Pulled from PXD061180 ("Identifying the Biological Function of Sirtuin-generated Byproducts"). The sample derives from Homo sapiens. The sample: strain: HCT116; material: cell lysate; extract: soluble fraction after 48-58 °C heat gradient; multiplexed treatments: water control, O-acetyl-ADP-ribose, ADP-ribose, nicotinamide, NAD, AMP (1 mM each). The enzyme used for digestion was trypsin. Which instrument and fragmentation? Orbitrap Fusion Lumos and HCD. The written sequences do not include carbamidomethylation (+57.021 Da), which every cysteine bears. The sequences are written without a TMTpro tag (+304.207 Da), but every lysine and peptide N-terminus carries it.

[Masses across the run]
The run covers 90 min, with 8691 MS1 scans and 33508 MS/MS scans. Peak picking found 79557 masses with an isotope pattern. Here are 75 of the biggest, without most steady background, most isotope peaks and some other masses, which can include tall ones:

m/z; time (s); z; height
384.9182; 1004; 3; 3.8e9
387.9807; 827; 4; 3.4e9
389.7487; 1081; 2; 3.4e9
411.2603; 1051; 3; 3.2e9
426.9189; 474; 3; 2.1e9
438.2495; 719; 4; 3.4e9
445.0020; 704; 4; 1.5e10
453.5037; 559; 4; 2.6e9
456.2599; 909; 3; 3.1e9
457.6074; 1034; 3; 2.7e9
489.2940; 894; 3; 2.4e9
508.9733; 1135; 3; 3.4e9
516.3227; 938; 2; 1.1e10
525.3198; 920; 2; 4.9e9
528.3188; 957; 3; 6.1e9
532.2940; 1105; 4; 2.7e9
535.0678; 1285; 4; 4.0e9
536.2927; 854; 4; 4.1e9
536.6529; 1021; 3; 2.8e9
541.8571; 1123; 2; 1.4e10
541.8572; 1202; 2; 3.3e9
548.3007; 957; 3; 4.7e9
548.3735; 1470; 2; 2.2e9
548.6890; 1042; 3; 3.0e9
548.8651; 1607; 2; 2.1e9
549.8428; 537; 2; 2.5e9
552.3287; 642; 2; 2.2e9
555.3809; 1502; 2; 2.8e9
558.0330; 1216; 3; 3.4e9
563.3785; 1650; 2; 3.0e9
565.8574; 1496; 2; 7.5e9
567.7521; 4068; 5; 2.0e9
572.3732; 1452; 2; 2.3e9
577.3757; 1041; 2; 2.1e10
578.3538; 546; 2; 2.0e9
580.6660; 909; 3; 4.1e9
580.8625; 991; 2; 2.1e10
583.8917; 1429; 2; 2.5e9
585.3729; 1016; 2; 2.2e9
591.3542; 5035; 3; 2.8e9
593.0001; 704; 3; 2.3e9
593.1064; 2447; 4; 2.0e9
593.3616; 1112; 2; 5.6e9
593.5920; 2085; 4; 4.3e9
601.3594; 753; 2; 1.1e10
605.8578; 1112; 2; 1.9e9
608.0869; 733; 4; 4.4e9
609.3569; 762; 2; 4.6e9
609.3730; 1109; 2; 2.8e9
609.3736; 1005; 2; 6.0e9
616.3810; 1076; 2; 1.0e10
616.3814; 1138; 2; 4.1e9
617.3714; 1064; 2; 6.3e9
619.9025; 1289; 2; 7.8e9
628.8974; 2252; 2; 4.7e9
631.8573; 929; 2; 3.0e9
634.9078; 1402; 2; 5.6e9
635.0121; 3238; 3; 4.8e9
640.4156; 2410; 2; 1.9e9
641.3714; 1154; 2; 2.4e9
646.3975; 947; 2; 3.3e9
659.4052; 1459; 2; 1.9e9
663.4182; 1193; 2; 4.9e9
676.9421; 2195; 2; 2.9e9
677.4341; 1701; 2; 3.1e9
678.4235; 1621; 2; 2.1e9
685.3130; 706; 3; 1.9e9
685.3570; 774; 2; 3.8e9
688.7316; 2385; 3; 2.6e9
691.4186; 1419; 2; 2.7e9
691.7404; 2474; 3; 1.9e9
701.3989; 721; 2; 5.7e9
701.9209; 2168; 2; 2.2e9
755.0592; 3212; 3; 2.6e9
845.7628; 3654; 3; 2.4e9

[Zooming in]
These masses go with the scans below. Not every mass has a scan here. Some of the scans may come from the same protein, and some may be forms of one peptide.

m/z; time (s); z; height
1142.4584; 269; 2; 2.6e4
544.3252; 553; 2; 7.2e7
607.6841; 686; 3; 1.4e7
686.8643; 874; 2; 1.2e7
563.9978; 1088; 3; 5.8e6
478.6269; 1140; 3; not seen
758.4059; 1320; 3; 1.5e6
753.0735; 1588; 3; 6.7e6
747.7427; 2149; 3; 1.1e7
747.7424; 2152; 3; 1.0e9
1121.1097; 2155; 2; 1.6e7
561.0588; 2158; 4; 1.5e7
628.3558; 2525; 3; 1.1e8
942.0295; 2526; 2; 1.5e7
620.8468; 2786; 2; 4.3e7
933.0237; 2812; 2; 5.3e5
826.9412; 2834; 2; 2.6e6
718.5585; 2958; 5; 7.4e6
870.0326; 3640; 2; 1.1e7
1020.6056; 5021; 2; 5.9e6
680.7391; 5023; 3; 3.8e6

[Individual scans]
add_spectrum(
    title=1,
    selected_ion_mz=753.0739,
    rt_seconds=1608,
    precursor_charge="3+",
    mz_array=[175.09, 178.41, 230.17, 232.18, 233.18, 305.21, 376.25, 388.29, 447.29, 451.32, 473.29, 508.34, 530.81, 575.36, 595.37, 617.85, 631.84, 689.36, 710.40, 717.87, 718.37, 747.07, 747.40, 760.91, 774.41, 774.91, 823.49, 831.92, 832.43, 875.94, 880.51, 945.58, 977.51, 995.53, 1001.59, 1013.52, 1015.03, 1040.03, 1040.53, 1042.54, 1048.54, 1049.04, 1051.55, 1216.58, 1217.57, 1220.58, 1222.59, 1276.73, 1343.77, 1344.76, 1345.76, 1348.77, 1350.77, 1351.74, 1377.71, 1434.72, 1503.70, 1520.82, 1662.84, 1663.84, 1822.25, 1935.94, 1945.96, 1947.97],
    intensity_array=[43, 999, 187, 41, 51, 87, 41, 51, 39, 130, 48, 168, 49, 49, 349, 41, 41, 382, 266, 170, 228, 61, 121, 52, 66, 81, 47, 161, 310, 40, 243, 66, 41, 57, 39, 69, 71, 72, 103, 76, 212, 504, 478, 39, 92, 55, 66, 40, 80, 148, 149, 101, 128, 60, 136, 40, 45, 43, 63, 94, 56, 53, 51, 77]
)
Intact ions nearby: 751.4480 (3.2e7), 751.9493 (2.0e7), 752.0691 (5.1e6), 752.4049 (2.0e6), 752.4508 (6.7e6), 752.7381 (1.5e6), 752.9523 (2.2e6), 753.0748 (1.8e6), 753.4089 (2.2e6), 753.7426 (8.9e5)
What each peak is: 451.32: y1+ +K; 508.34: y2+ +G; 595.37: y3+ +S; 710.40: y4+ +D; 823.49: y5+ +L; 880.51: y6+ +G; 995.53: y7+ +D; 575.36: b2+ +NR; 530.81: b7++; 631.84: b8++ +W[Oxidation]; 1377.71: b9+ +D; 689.36: b9++; 717.87: b10++ +G; 774.41: b11++ +L; 1662.84: b12+ +D; 831.92: b12++; 747.07: prec-H2O+++; 747.40: prec-NH3+++; 305.21: tag ion; 718.37: b10++ isotope; 774.91: b11++ isotope; 832.43: b12++ isotope; 1663.84: b12+ isotope
Best hit: NRPTSISW[Oxidation]DGLDSGK (confidence 90%)
Protein: Phosphatidylethanolamine-binding protein 1 (PEBP1, P30086)

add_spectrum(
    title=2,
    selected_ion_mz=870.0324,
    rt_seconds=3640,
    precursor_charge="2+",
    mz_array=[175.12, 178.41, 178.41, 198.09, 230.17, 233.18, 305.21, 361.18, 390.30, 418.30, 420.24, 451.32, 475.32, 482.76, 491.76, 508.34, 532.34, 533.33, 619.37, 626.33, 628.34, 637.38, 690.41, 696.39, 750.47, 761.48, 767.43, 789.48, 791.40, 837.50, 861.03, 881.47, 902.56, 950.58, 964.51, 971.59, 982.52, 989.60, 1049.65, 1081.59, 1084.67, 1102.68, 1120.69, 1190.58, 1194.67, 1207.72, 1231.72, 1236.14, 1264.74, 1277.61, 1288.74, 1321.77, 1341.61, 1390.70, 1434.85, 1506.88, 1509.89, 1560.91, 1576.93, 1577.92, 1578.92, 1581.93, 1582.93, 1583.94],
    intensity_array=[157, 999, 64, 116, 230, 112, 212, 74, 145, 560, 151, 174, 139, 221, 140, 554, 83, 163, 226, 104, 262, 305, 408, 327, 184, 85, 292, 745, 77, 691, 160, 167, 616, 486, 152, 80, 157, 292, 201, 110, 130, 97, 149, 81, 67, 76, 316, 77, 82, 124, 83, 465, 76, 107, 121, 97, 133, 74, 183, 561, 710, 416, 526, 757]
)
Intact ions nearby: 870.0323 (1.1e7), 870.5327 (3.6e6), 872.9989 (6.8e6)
What each peak is: 451.32: y1+ +K; 508.34: y2+ +G; 637.38: y3+ +E; 750.47: y4+ +L; 837.50: y5+ +S; 950.58: y6+ +I; 1049.65: y7+ +V; 1120.69: y8+ +A; 1207.72: y9+ +S; 1264.74: y10+ +G; 1321.77: y11+ +G; 418.30: b1+ +L; 475.32: b2+ +G; 532.34: b3+ +G; 619.37: b4+ +S; 690.41: b5+ +A; 789.48: b6+ +V; 902.56: b7+ +I; 989.60: b8+ +S; 1102.68: b9+ +L; 1231.72: b10+ +E; 1288.74: b11+ +G; 971.59: b8-H2O+; 1084.67: b9-H2O+; 390.30: a1+; 761.48: a6+; 861.03: prec-H2O++; 305.21: tag ion
Best hit: LGGSAVISLEGK (confidence 99%)
Protein: Cofilin-1 (CFL1, P23528)

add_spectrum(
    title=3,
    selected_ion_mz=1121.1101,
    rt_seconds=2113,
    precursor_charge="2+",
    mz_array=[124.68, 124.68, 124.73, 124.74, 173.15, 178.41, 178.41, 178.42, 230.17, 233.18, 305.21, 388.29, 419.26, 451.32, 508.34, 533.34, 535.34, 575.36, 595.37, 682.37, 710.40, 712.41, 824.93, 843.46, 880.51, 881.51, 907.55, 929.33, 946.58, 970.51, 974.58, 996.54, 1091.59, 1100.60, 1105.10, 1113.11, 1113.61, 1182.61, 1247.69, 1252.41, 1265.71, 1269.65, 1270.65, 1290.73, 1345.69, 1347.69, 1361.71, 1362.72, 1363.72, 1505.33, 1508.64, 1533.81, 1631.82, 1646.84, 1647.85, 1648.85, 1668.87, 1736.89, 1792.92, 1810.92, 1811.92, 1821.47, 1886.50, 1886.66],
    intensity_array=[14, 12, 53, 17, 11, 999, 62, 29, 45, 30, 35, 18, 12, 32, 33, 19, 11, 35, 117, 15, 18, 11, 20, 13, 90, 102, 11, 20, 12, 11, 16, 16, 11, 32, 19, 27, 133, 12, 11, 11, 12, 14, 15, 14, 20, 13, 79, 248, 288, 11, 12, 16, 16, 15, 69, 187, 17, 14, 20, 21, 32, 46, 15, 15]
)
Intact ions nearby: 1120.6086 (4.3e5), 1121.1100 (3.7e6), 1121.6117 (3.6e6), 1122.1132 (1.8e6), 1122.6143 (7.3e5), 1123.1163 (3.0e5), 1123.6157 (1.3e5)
Relative to scan 1, this peptide measures about 15.99 Da lighter. Recurring here: scan 1's b2+, y1+, y2+, y3+, y4+ and y6+. Moved by the same mass: scan 1's b9+ to 1361.71, b12+ to 1646.84.
What each peak is: 451.32: y1+ +K; 508.34: y2+ +G; 595.37: y3+ +S; 710.40: y4+ +D; 880.51: y6+ +GL; 419.26: b1+ +N; 575.36: b2+ +R; 1361.71: b9+; 1646.84: b12+ +GLD; 1363.72: y10-H2O+; 682.37: y10-H2O++; 1648.85: y13-H2O+; 824.93: y13-H2O++; 843.46: b5-NH3+; 305.21: tag ion
Best hit: NRPTSISWDGLDSGK (confidence 99%)
Protein: Phosphatidylethanolamine-binding protein 1 (PEBP1, P30086)

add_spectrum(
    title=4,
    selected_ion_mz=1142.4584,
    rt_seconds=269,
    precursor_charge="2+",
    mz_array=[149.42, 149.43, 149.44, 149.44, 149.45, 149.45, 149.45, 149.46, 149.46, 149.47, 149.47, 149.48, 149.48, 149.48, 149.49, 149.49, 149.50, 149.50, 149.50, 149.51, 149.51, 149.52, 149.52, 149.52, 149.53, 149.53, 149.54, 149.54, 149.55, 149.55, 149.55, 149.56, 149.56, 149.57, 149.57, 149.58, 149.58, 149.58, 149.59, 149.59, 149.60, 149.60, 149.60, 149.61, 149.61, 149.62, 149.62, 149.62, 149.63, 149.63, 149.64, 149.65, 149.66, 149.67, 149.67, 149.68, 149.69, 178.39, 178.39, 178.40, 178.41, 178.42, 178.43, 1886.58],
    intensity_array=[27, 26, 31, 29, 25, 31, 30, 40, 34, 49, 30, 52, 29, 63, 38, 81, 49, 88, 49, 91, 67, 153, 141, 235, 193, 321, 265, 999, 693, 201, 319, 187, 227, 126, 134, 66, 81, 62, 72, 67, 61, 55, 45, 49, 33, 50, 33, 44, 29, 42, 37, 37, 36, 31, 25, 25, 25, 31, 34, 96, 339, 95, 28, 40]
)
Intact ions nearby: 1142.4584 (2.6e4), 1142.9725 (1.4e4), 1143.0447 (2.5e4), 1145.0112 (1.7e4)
What each peak is: none
Best hit: not identified

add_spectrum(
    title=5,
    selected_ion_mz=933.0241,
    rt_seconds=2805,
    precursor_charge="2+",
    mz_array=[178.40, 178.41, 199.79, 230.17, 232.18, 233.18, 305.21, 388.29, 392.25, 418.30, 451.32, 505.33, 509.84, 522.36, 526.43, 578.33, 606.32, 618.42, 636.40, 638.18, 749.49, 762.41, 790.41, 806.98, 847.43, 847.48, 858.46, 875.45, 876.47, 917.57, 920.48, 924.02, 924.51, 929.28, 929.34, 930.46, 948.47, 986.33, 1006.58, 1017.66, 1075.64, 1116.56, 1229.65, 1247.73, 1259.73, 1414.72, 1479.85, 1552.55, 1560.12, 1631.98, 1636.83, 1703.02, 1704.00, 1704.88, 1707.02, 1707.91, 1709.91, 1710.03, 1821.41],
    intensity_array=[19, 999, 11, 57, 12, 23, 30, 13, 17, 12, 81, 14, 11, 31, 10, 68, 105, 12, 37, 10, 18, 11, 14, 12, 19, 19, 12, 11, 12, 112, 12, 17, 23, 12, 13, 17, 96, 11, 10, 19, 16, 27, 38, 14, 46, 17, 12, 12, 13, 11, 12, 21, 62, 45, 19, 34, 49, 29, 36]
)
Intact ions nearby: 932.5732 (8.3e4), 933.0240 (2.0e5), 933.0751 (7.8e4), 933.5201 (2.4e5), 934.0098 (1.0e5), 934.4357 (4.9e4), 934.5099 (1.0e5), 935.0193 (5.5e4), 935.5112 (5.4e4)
What each peak is: 451.32: y1+ +K; 522.36: y2+ +A; 636.40: y3+ +N; 749.49: y4+ +L; 917.57: y6+ +PA; 1075.64: y8+ +GT; 1259.73: y10+ +PS; 606.32: b3+ +D[Dehydrated]GF; 790.41: b5+ +PS; 847.43: b6+ +G; 948.47: b7+ +T; 1116.56: b9+ +PA; 1229.65: b10+ +L; 1414.72: b12+ +NA; 505.33: y2-NH3+; 930.46: b7-H2O+; 578.33: a3+; 762.41: a5+; 920.48: a7+; 924.02: prec-H2O++; 924.51: prec-NH3++; 305.21: tag ion
Best hit: D[Dehydrated]GFPSGTPALNAK (confidence 85%)
Protein: Serine/threonine-protein kinase PAK 2 (PAK2, Q13177)

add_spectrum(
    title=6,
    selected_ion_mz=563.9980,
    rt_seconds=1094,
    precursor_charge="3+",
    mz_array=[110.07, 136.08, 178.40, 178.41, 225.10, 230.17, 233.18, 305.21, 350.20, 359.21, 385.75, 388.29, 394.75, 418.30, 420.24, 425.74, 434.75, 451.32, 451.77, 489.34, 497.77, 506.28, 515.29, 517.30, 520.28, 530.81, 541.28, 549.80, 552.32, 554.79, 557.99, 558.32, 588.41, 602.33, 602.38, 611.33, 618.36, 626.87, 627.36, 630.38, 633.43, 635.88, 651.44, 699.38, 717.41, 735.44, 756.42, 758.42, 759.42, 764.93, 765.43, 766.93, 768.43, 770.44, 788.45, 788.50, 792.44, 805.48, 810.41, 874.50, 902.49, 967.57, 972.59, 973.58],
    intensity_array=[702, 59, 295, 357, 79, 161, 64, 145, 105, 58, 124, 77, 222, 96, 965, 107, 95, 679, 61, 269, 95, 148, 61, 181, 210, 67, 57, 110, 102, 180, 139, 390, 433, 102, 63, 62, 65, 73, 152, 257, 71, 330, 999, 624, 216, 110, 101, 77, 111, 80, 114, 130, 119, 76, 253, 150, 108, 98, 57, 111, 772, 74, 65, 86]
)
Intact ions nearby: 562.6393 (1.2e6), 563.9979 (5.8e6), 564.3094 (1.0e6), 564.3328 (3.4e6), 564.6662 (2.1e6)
What each peak is: 451.32: y1+ +K; 651.44: y3+ +SL; 788.50: y4+ +H; 394.75: y4++; 451.77: y5++ +N; 973.58: y6+ +A; 530.81: y7++ +S; 635.88: y9++ +PL; 420.24: b1+ +D; 517.30: b2+ +P; 630.38: b3+ +L; 717.41: b4+ +S; 788.45: b5+ +A; 902.49: b6+ +N; 520.28: b7++ +H; 633.43: y3-H2O+; 385.75: y4-H2O++; 626.87: y9-H2O++; 627.36: y9-NH3++; 770.44: b5-H2O+; 554.79: b8-H2O++; 611.33: b9-H2O++; 602.38: a3+; 874.50: a6+; 557.99: prec-H2O+++; 558.32: prec-NH3+++; 225.10: internal HS; 110.07: immonium H; 305.21: tag ion
Best hit: DPLSANHSLK (confidence 99%)
Protein: Serine/threonine-protein kinase PAK 2 (PAK2, Q13177)

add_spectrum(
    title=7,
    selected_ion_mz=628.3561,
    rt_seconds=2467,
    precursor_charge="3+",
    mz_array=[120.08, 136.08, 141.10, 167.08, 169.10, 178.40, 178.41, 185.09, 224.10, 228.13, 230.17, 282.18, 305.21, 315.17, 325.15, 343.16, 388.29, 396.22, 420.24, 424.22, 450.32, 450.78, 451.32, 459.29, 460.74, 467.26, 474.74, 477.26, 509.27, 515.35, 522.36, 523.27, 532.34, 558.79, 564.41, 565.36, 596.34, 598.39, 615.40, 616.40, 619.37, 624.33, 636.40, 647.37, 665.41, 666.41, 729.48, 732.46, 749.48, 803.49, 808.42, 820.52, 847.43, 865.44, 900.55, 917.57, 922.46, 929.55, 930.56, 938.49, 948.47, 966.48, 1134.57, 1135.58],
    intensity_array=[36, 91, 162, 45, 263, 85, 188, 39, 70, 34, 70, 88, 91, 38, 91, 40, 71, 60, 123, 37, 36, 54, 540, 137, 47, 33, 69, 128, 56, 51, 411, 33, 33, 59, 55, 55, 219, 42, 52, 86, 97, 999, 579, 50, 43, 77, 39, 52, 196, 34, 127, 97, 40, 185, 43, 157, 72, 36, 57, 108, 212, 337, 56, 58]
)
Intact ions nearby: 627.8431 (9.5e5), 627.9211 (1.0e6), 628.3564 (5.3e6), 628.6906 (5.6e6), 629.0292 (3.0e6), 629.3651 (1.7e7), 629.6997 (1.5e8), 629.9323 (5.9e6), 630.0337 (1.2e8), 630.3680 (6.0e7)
Relative to scan 5, this peptide measures about 18.01 Da heavier. Shared peaks include scan 5's y1+, y2+, y3+, y4+ and y6+. Moved by the same mass: scan 5's b3+ to 624.33, b5+ to 808.42, b6+ to 865.44, b7+ to 966.48, b9+ to 1134.57.
What each peak is: 451.32: y1+ +K; 522.36: y2+ +A; 636.40: y3+ +N; 749.48: y4+ +L; 820.52: y5+ +A; 917.57: y6+ +P; 459.29: y6++; 420.24: b1+ +D; 477.26: b2+ +G; 624.33: b3+ +F; 808.42: b5+ +PS; 865.44: b6+ +G; 966.48: b7+ +T; 1134.57: b9+ +PA; 619.37: y3-NH3+; 732.46: y4-NH3+; 803.49: y5-NH3+; 900.55: y6-NH3+; 450.78: y6-NH3++; 847.43: b6-H2O+; 948.47: b7-H2O+; 596.34: a3+; 938.49: a7+; 141.10: internal PA-CO; 167.08: internal PS-H2O; 169.10: internal PA; 185.09: internal PS; 228.13: internal LN; 282.18: internal PAL; 343.16: internal PSGT; 396.22: internal PALN; 467.26: internal PALNA; 120.08: immonium F; 305.21: tag ion; 1135.58: b9+ isotope
Best hit: DGFPSGTPALNAK (confidence 99%)
Protein: Serine/threonine-protein kinase PAK 2 (PAK2, Q13177)

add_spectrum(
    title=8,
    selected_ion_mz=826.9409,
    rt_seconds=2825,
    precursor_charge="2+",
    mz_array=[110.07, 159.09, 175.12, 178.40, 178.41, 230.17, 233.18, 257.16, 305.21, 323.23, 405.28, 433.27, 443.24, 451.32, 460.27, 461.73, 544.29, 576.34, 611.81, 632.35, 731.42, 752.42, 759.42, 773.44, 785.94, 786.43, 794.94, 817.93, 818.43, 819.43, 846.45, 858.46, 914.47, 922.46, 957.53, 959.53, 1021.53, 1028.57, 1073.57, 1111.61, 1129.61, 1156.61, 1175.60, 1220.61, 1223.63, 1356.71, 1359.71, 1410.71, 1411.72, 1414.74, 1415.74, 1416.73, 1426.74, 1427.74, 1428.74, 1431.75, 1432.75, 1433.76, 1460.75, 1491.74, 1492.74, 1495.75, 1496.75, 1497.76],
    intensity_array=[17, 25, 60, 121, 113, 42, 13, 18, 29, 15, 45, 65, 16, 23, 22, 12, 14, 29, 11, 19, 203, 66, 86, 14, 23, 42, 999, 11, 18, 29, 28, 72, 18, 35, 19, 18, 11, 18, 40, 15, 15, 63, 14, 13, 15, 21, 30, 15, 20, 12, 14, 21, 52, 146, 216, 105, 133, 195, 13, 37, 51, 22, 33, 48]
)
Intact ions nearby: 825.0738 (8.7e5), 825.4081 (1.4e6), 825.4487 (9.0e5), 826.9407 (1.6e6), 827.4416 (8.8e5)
What each peak is: 175.12: y1+ +R; 460.27: y3+ +WV; 632.35: y5+ +AT; 731.42: y6+ +V; 846.45: y7+ +D; 959.53: y8+ +I; 1073.57: y9+ +N; 1220.61: y10+ +M[Oxidation]; 433.27: b1+ +Q; 922.46: b5+; 1021.53: b6+ +V; 257.16: y2-NH3+; 443.24: y3-NH3+; 544.29: y4-NH3+; 1156.61: y10-CH4SO+; 858.46: b5-CH4SO+; 957.53: b6-CH4SO+; 1028.57: b7-CH4SO+; 1129.61: b8-CH4SO+; 1175.60: b8-H2O+; 1460.75: b10-H2O+; 405.28: a1+; 794.94: prec-CH4SO++; 817.93: prec-H2O++; 818.43: prec-NH3++; 159.09: immonium W; 305.21: tag ion
Best hit: QM[Oxidation]NIDVATWVR (confidence 99%)
Protein: Serine/threonine-protein kinase N1 (PKN1, Q16512)

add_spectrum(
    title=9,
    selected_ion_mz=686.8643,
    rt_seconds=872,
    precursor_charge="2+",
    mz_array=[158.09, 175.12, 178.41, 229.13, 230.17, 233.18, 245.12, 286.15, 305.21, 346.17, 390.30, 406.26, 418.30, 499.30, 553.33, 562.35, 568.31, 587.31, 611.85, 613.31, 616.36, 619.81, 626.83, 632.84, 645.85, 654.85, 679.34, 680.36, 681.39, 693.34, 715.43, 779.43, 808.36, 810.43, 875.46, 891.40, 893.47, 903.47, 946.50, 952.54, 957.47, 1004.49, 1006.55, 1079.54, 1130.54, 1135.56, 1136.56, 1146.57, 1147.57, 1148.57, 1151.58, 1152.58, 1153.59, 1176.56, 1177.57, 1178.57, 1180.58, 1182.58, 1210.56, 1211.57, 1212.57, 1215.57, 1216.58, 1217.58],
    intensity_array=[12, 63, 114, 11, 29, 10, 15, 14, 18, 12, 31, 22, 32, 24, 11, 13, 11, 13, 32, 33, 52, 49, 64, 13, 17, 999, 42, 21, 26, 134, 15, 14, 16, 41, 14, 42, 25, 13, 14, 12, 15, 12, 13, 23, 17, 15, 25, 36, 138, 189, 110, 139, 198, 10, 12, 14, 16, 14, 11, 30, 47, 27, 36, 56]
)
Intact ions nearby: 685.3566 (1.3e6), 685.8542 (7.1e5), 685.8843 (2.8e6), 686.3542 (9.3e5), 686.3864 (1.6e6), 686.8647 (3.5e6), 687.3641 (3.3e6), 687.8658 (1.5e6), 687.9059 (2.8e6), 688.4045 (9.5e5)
What each peak is: 175.12: y1+ +R; 406.26: b1+ +T; 553.33: b2+ +F; 681.39: b3+ +Q; 810.43: b4+ +E; 957.47: b5+ +M[Oxidation]; 158.09: y1-NH3+; 286.15: y2-NH3+; 499.30: y4-CH4SO+; 903.47: y7-CH4SO+; 893.47: b5-CH4SO+; 1006.55: b6-CH4SO+; 305.21: tag ion
Best hit: TFQEM[Oxidation]IQR (confidence 90%)
Protein: Anaphase-promoting complex subunit 2 (ANAPC2, Q9UJX6)

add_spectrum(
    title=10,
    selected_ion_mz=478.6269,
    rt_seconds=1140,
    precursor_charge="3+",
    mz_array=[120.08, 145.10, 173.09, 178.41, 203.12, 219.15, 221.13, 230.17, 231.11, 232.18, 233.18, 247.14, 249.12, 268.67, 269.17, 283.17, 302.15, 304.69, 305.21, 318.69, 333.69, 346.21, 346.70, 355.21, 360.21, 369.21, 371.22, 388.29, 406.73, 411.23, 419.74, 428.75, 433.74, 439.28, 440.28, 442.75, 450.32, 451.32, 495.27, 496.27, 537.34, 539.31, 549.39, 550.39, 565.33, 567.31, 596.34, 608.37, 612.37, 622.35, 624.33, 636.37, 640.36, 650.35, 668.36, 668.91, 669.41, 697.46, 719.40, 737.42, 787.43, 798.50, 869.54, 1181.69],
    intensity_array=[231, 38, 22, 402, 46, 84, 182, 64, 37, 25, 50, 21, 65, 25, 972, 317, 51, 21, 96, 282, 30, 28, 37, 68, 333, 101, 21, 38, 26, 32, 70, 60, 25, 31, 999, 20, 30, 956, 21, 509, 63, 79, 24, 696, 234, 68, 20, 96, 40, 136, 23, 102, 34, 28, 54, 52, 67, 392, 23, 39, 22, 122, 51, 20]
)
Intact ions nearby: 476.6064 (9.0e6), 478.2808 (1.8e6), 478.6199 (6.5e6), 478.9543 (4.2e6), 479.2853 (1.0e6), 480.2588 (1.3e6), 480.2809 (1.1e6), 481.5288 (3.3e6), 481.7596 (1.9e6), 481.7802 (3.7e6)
What each peak is: 451.32: y1+ +K; 550.39: y2+ +V; 697.46: y3+ +F; 798.50: y4+ +T; 869.54: y5+ +A; 565.33: b2+ +PY; 636.37: b3+ +A; 737.42: b4+ +T; 719.40: b4-H2O+; 537.34: a2+; 608.37: a3+; 120.08: immonium F; 305.21: tag ion
Best hit: PYATFVK (confidence 99%)
Protein: Cofilin-1 (CFL1, P23528)

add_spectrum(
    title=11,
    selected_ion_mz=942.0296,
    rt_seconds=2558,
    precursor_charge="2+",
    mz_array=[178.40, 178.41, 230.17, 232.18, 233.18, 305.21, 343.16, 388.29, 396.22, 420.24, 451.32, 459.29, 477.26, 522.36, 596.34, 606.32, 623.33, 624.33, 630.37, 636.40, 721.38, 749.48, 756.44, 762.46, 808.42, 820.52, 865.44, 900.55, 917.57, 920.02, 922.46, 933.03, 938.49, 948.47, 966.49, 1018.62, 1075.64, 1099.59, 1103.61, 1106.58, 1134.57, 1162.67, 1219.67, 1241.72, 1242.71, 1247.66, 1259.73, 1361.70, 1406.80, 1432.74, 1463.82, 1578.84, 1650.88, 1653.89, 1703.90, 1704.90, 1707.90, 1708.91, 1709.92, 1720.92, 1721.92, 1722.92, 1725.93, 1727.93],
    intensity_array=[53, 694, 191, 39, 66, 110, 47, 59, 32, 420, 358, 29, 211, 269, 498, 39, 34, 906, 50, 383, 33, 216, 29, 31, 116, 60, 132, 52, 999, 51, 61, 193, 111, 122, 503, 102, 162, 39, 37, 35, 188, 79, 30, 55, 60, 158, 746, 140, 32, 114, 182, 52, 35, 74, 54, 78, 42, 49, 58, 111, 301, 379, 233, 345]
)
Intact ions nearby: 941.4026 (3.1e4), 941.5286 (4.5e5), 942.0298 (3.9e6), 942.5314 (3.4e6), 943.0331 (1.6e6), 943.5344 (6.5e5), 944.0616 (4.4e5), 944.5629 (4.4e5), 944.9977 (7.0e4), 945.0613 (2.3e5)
Same neutral mass as scan 7, at another charge, but 2 min later. Shared peaks include scan 7's b9+, y1+, y2+, y3+, y4+, y5+, y6+ and y6++.
What each peak is: 451.32: y1+ +K; 522.36: y2+ +A; 636.40: y3+ +N; 749.48: y4+ +L; 820.52: y5+ +A; 917.57: y6+ +P; 459.29: y6++; 1018.62: y7+ +T; 1075.64: y8+ +G; 1162.67: y9+ +S; 1259.73: y10+ +P; 630.37: y10++; 1406.80: y11+ +F; 1463.82: y12+ +G; 420.24: b1+ +D; 477.26: b2+ +G; 624.33: b3+ +F; 721.38: b4+ +P; 808.42: b5+ +S; 865.44: b6+ +G; 966.49: b7+ +T; 1134.57: b9+ +PA; 1247.66: b10+ +L; 1361.70: b11+ +N; 1432.74: b12+ +A; 900.55: y6-NH3+; 1241.72: y10-H2O+; 1242.71: y10-NH3+; 606.32: b3-H2O+; 948.47: b7-H2O+; 596.34: a3+; 938.49: a7+; 1106.58: a9+; 1219.67: a10+; 933.03: prec-H2O++; 343.16: internal PSGT; 396.22: internal PALN; 305.21: tag ion
Best hit: DGFPSGTPALNAK (confidence 99%)
Protein: Serine/threonine-protein kinase PAK 2 (PAK2, Q13177)

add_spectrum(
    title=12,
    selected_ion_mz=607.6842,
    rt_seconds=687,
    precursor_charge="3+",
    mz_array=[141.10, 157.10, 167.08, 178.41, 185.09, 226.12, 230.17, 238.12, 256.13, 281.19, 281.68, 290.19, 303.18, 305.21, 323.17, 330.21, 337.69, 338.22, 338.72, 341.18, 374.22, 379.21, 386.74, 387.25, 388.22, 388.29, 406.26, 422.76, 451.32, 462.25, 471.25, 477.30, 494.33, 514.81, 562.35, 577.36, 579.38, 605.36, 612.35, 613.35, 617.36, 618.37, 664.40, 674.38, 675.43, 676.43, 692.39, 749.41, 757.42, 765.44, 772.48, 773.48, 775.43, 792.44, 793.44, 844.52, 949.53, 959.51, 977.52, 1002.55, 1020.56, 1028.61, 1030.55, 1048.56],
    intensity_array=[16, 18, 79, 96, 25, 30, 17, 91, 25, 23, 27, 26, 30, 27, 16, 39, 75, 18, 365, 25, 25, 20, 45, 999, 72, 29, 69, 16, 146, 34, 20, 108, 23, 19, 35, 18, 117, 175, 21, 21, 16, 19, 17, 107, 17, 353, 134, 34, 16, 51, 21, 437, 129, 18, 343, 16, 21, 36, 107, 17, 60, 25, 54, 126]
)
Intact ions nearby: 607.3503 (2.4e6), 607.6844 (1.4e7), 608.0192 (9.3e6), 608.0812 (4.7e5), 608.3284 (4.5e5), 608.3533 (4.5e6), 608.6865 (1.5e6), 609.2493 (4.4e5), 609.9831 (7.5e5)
What each peak is: 451.32: y1+ +K; 579.38: y2+ +Q; 290.19: y2++; 676.43: y3+ +P; 338.72: y3++; 773.48: y4+ +P; 387.25: y4++; 844.52: y5+ +A; 422.76: y5++; 1028.61: y7+ +PS; 514.81: y7++; 406.26: b1+ +T; 477.30: b2+ +A; 605.36: b3+ +Q; 692.39: b4+ +S; 793.44: b5+ +T; 977.52: b7+ +PS; 1048.56: b8+ +A; 562.35: y2-NH3+; 281.68: y2-NH3++; 330.21: y3-NH3++; 674.38: b4-H2O+; 775.43: b5-H2O+; 959.51: b7-H2O+; 1030.55: b8-H2O+; 577.36: a3+; 664.40: a4+; 765.44: a5+; 949.53: a7+; 1020.56: a8+; 157.10: internal PS-CO; 167.08: internal PS-H2O; 185.09: internal PS; 226.12: internal PQ; 238.12: internal PSA-H2O; 256.13: internal PSA; 323.17: internal PPQ; 305.21: tag ion
Best hit: TAQSTPSAPPQK (confidence 99%)
Protein: Receptor-type tyrosine-protein phosphatase F (PTPRF, P10586)

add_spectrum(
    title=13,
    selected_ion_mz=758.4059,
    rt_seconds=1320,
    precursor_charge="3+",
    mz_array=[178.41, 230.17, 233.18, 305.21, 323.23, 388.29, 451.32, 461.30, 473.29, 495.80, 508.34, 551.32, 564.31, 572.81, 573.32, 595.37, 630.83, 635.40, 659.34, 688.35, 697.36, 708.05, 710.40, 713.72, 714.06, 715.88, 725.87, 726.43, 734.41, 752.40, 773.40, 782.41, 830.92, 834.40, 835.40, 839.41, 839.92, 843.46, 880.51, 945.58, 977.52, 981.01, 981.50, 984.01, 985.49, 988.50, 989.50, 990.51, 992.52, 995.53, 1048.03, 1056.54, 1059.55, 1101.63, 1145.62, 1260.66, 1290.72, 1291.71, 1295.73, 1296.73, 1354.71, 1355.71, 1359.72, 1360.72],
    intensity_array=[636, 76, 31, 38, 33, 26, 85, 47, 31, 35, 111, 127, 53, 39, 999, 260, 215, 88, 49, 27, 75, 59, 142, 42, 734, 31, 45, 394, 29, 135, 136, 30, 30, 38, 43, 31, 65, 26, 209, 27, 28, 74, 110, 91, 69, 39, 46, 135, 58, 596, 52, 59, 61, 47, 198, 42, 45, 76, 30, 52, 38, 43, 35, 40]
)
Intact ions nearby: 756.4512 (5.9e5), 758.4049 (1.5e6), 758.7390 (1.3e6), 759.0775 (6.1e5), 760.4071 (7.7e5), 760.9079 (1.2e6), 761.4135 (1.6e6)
Relative to scan 3, this peptide measures about 31.99 Da heavier. Recurring here: that scan's y1+, y2+, y3+, y4+ and y6+.
What each peak is: 451.32: y1+ +K; 508.34: y2+ +G; 595.37: y3+ +S; 710.40: y4+ +D; 880.51: y6+ +GL; 995.53: y7+ +D; 697.36: b9++; 725.87: b10++ +G; 782.41: b11++ +L; 839.92: b12++ +D; 977.52: y7-H2O+; 843.46: b5-NH3+; 1260.66: b8-H2O+; 630.83: b8-H2O++; 688.35: b9-H2O++; 830.92: b12-H2O++; 752.40: prec-H2O+++; 305.21: tag ion
Best hit: NRPTSISW[Dioxidation]DGLDSGK (confidence 85%)
Protein: Phosphatidylethanolamine-binding protein 1 (PEBP1, P30086)

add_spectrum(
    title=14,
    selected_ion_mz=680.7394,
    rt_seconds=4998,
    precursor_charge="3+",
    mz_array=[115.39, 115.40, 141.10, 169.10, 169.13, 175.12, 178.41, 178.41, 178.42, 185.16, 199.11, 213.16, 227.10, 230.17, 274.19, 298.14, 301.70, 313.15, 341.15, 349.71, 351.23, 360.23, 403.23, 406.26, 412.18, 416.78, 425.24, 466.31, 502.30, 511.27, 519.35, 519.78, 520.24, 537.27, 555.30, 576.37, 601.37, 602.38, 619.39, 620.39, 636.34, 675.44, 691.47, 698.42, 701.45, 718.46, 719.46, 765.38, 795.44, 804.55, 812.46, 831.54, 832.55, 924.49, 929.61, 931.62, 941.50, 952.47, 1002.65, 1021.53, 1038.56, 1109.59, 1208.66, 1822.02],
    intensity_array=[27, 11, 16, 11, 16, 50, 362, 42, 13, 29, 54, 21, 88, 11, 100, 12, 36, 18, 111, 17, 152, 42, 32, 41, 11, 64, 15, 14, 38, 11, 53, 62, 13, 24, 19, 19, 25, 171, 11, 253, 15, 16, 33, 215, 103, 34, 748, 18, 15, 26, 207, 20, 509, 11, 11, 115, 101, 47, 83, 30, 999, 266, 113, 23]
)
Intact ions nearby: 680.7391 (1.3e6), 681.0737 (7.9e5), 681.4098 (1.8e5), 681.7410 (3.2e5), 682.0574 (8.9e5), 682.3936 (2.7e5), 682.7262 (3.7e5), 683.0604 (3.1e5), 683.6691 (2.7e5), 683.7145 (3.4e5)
What each peak is: 175.12: y1+ +R; 274.19: y2+ +V; 403.23: y3+ +E; 502.30: y4+ +V; 601.37: y5+ +V; 698.42: y6+ +P; 349.71: y6++; 812.46: y7+ +N; 941.50: y8+ +E; 1038.56: y9+ +P; 519.78: y9++; 1109.59: y10+ +A; 555.30: y10++; 1208.66: y11+ +V; 406.26: b1+ +T; 519.35: b2+ +L; 620.39: b3+ +T; 719.46: b4+ +V; 832.55: b5+ +L; 931.62: b6+ +V; 1002.65: b7+ +A; 795.44: y7-NH3+; 924.49: y8-NH3+; 1021.53: y9-NH3+; 511.27: y9-NH3++; 602.38: b3-H2O+; 701.45: b4-H2O+; 691.47: a4+; 804.55: a5+; 141.10: internal AP-CO; 169.10: internal AP; 185.16: internal VL-CO; 199.11: internal PE-CO; 213.16: internal VL; 227.10: internal PE; 298.14: internal APE; 341.15: internal PEN; 412.18: internal APEN; 425.24: internal PVVE; 537.27: internal PENPV; 636.34: internal PENPVV
Best hit: TLTVLVAPENPVVEVR (confidence 99%)
Protein: Cell adhesion molecule 4 (CADM4, Q8NFZ8)

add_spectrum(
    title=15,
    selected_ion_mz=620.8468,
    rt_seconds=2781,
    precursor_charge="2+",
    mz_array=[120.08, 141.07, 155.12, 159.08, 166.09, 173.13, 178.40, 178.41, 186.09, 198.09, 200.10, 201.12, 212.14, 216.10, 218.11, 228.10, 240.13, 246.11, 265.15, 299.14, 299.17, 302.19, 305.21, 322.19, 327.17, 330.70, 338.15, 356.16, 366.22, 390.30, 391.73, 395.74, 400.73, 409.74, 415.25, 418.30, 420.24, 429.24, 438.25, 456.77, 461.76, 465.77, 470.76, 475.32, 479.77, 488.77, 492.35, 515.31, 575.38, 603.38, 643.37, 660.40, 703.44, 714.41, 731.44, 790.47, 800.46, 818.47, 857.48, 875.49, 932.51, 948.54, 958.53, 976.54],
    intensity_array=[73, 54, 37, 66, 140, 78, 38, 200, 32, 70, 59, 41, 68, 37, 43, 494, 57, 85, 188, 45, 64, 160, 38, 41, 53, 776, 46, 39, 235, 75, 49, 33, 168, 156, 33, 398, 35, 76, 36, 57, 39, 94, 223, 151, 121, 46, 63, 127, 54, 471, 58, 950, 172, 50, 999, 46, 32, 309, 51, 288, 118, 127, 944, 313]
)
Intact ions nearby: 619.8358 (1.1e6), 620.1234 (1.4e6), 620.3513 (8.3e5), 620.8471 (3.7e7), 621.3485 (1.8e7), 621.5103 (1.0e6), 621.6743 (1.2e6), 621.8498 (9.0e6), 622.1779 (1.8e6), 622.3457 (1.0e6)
What each peak is: 166.09: y1+ +F; 265.15: y2+ +V; 418.30: b1+ +I; 475.32: b2+ +G; 603.38: b3+ +Q; 660.40: b4+ +G; 731.44: b5+ +A; 818.47: b6+ +S; 875.49: b7+ +G; 976.54: b8+ +T; 643.37: b4-NH3+; 714.41: b5-NH3+; 800.46: b6-H2O+; 857.48: b7-H2O+; 958.53: b8-H2O+; 390.30: a1+; 575.38: a3+; 703.44: a5+; 790.47: a6+; 948.54: a8+; 141.07: internal AS-H2O; 159.08: internal AS; 173.13: internal TV-CO; 186.09: internal GQ; 198.09: internal GAS-H2O; 201.12: internal TV; 216.10: internal GAS; 228.10: internal SGT-H2O; 246.11: internal SGT; 120.08: immonium F; 305.21: tag ion
Best hit: IGQGASGTVF (confidence 99%)
Protein: Serine/threonine-protein kinase PAK 2 (PAK2, Q13177)

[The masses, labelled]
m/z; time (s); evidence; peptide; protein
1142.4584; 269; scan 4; no label; -
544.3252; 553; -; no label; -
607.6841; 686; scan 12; TAQSTPSAPPQK; PTPRF
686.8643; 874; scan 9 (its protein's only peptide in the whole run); TFQEM[Oxidation]IQR; ANAPC2 (rests on one peptide)
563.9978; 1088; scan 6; DPLSANHSLK; PAK2
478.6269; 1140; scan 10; PYATFVK; CFL1
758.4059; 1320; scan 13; NRPTSISW[Dioxidation]DGLDSGK; PEBP1
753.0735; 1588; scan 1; NRPTSISW[Oxidation]DGLDSGK; PEBP1
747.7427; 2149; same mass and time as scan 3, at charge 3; NRPTSISWDGLDSGK; PEBP1
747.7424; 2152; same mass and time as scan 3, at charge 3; NRPTSISWDGLDSGK; PEBP1
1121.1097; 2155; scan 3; NRPTSISWDGLDSGK; PEBP1
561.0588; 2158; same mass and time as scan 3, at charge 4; NRPTSISWDGLDSGK; PEBP1
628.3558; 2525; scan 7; DGFPSGTPALNAK; PAK2
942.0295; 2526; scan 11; DGFPSGTPALNAK; PAK2
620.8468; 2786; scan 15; IGQGASGTVF; PAK2
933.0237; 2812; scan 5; D[Dehydrated]GFPSGTPALNAK; PAK2
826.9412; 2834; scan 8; QM[Oxidation]NIDVATWVR; PKN1
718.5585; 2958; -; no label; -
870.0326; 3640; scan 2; LGGSAVISLEGK; CFL1
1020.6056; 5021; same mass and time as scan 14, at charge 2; TLTVLVAPENPVVEVR; CADM4
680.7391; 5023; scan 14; TLTVLVAPENPVVEVR; CADM4

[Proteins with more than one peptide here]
- Scans 2 and 10: 2 peptides of Cofilin-1 (CFL1, P23528). These scans cover residues 67-73 and 153-164 of its 166 residues.
- Scans 5, 6, 7, 11 and 15: 3 peptides of Serine/threonine-protein kinase PAK 2 (PAK2, Q13177). These scans cover residues 29-38, 148-160 and 255-264 of its 524 residues.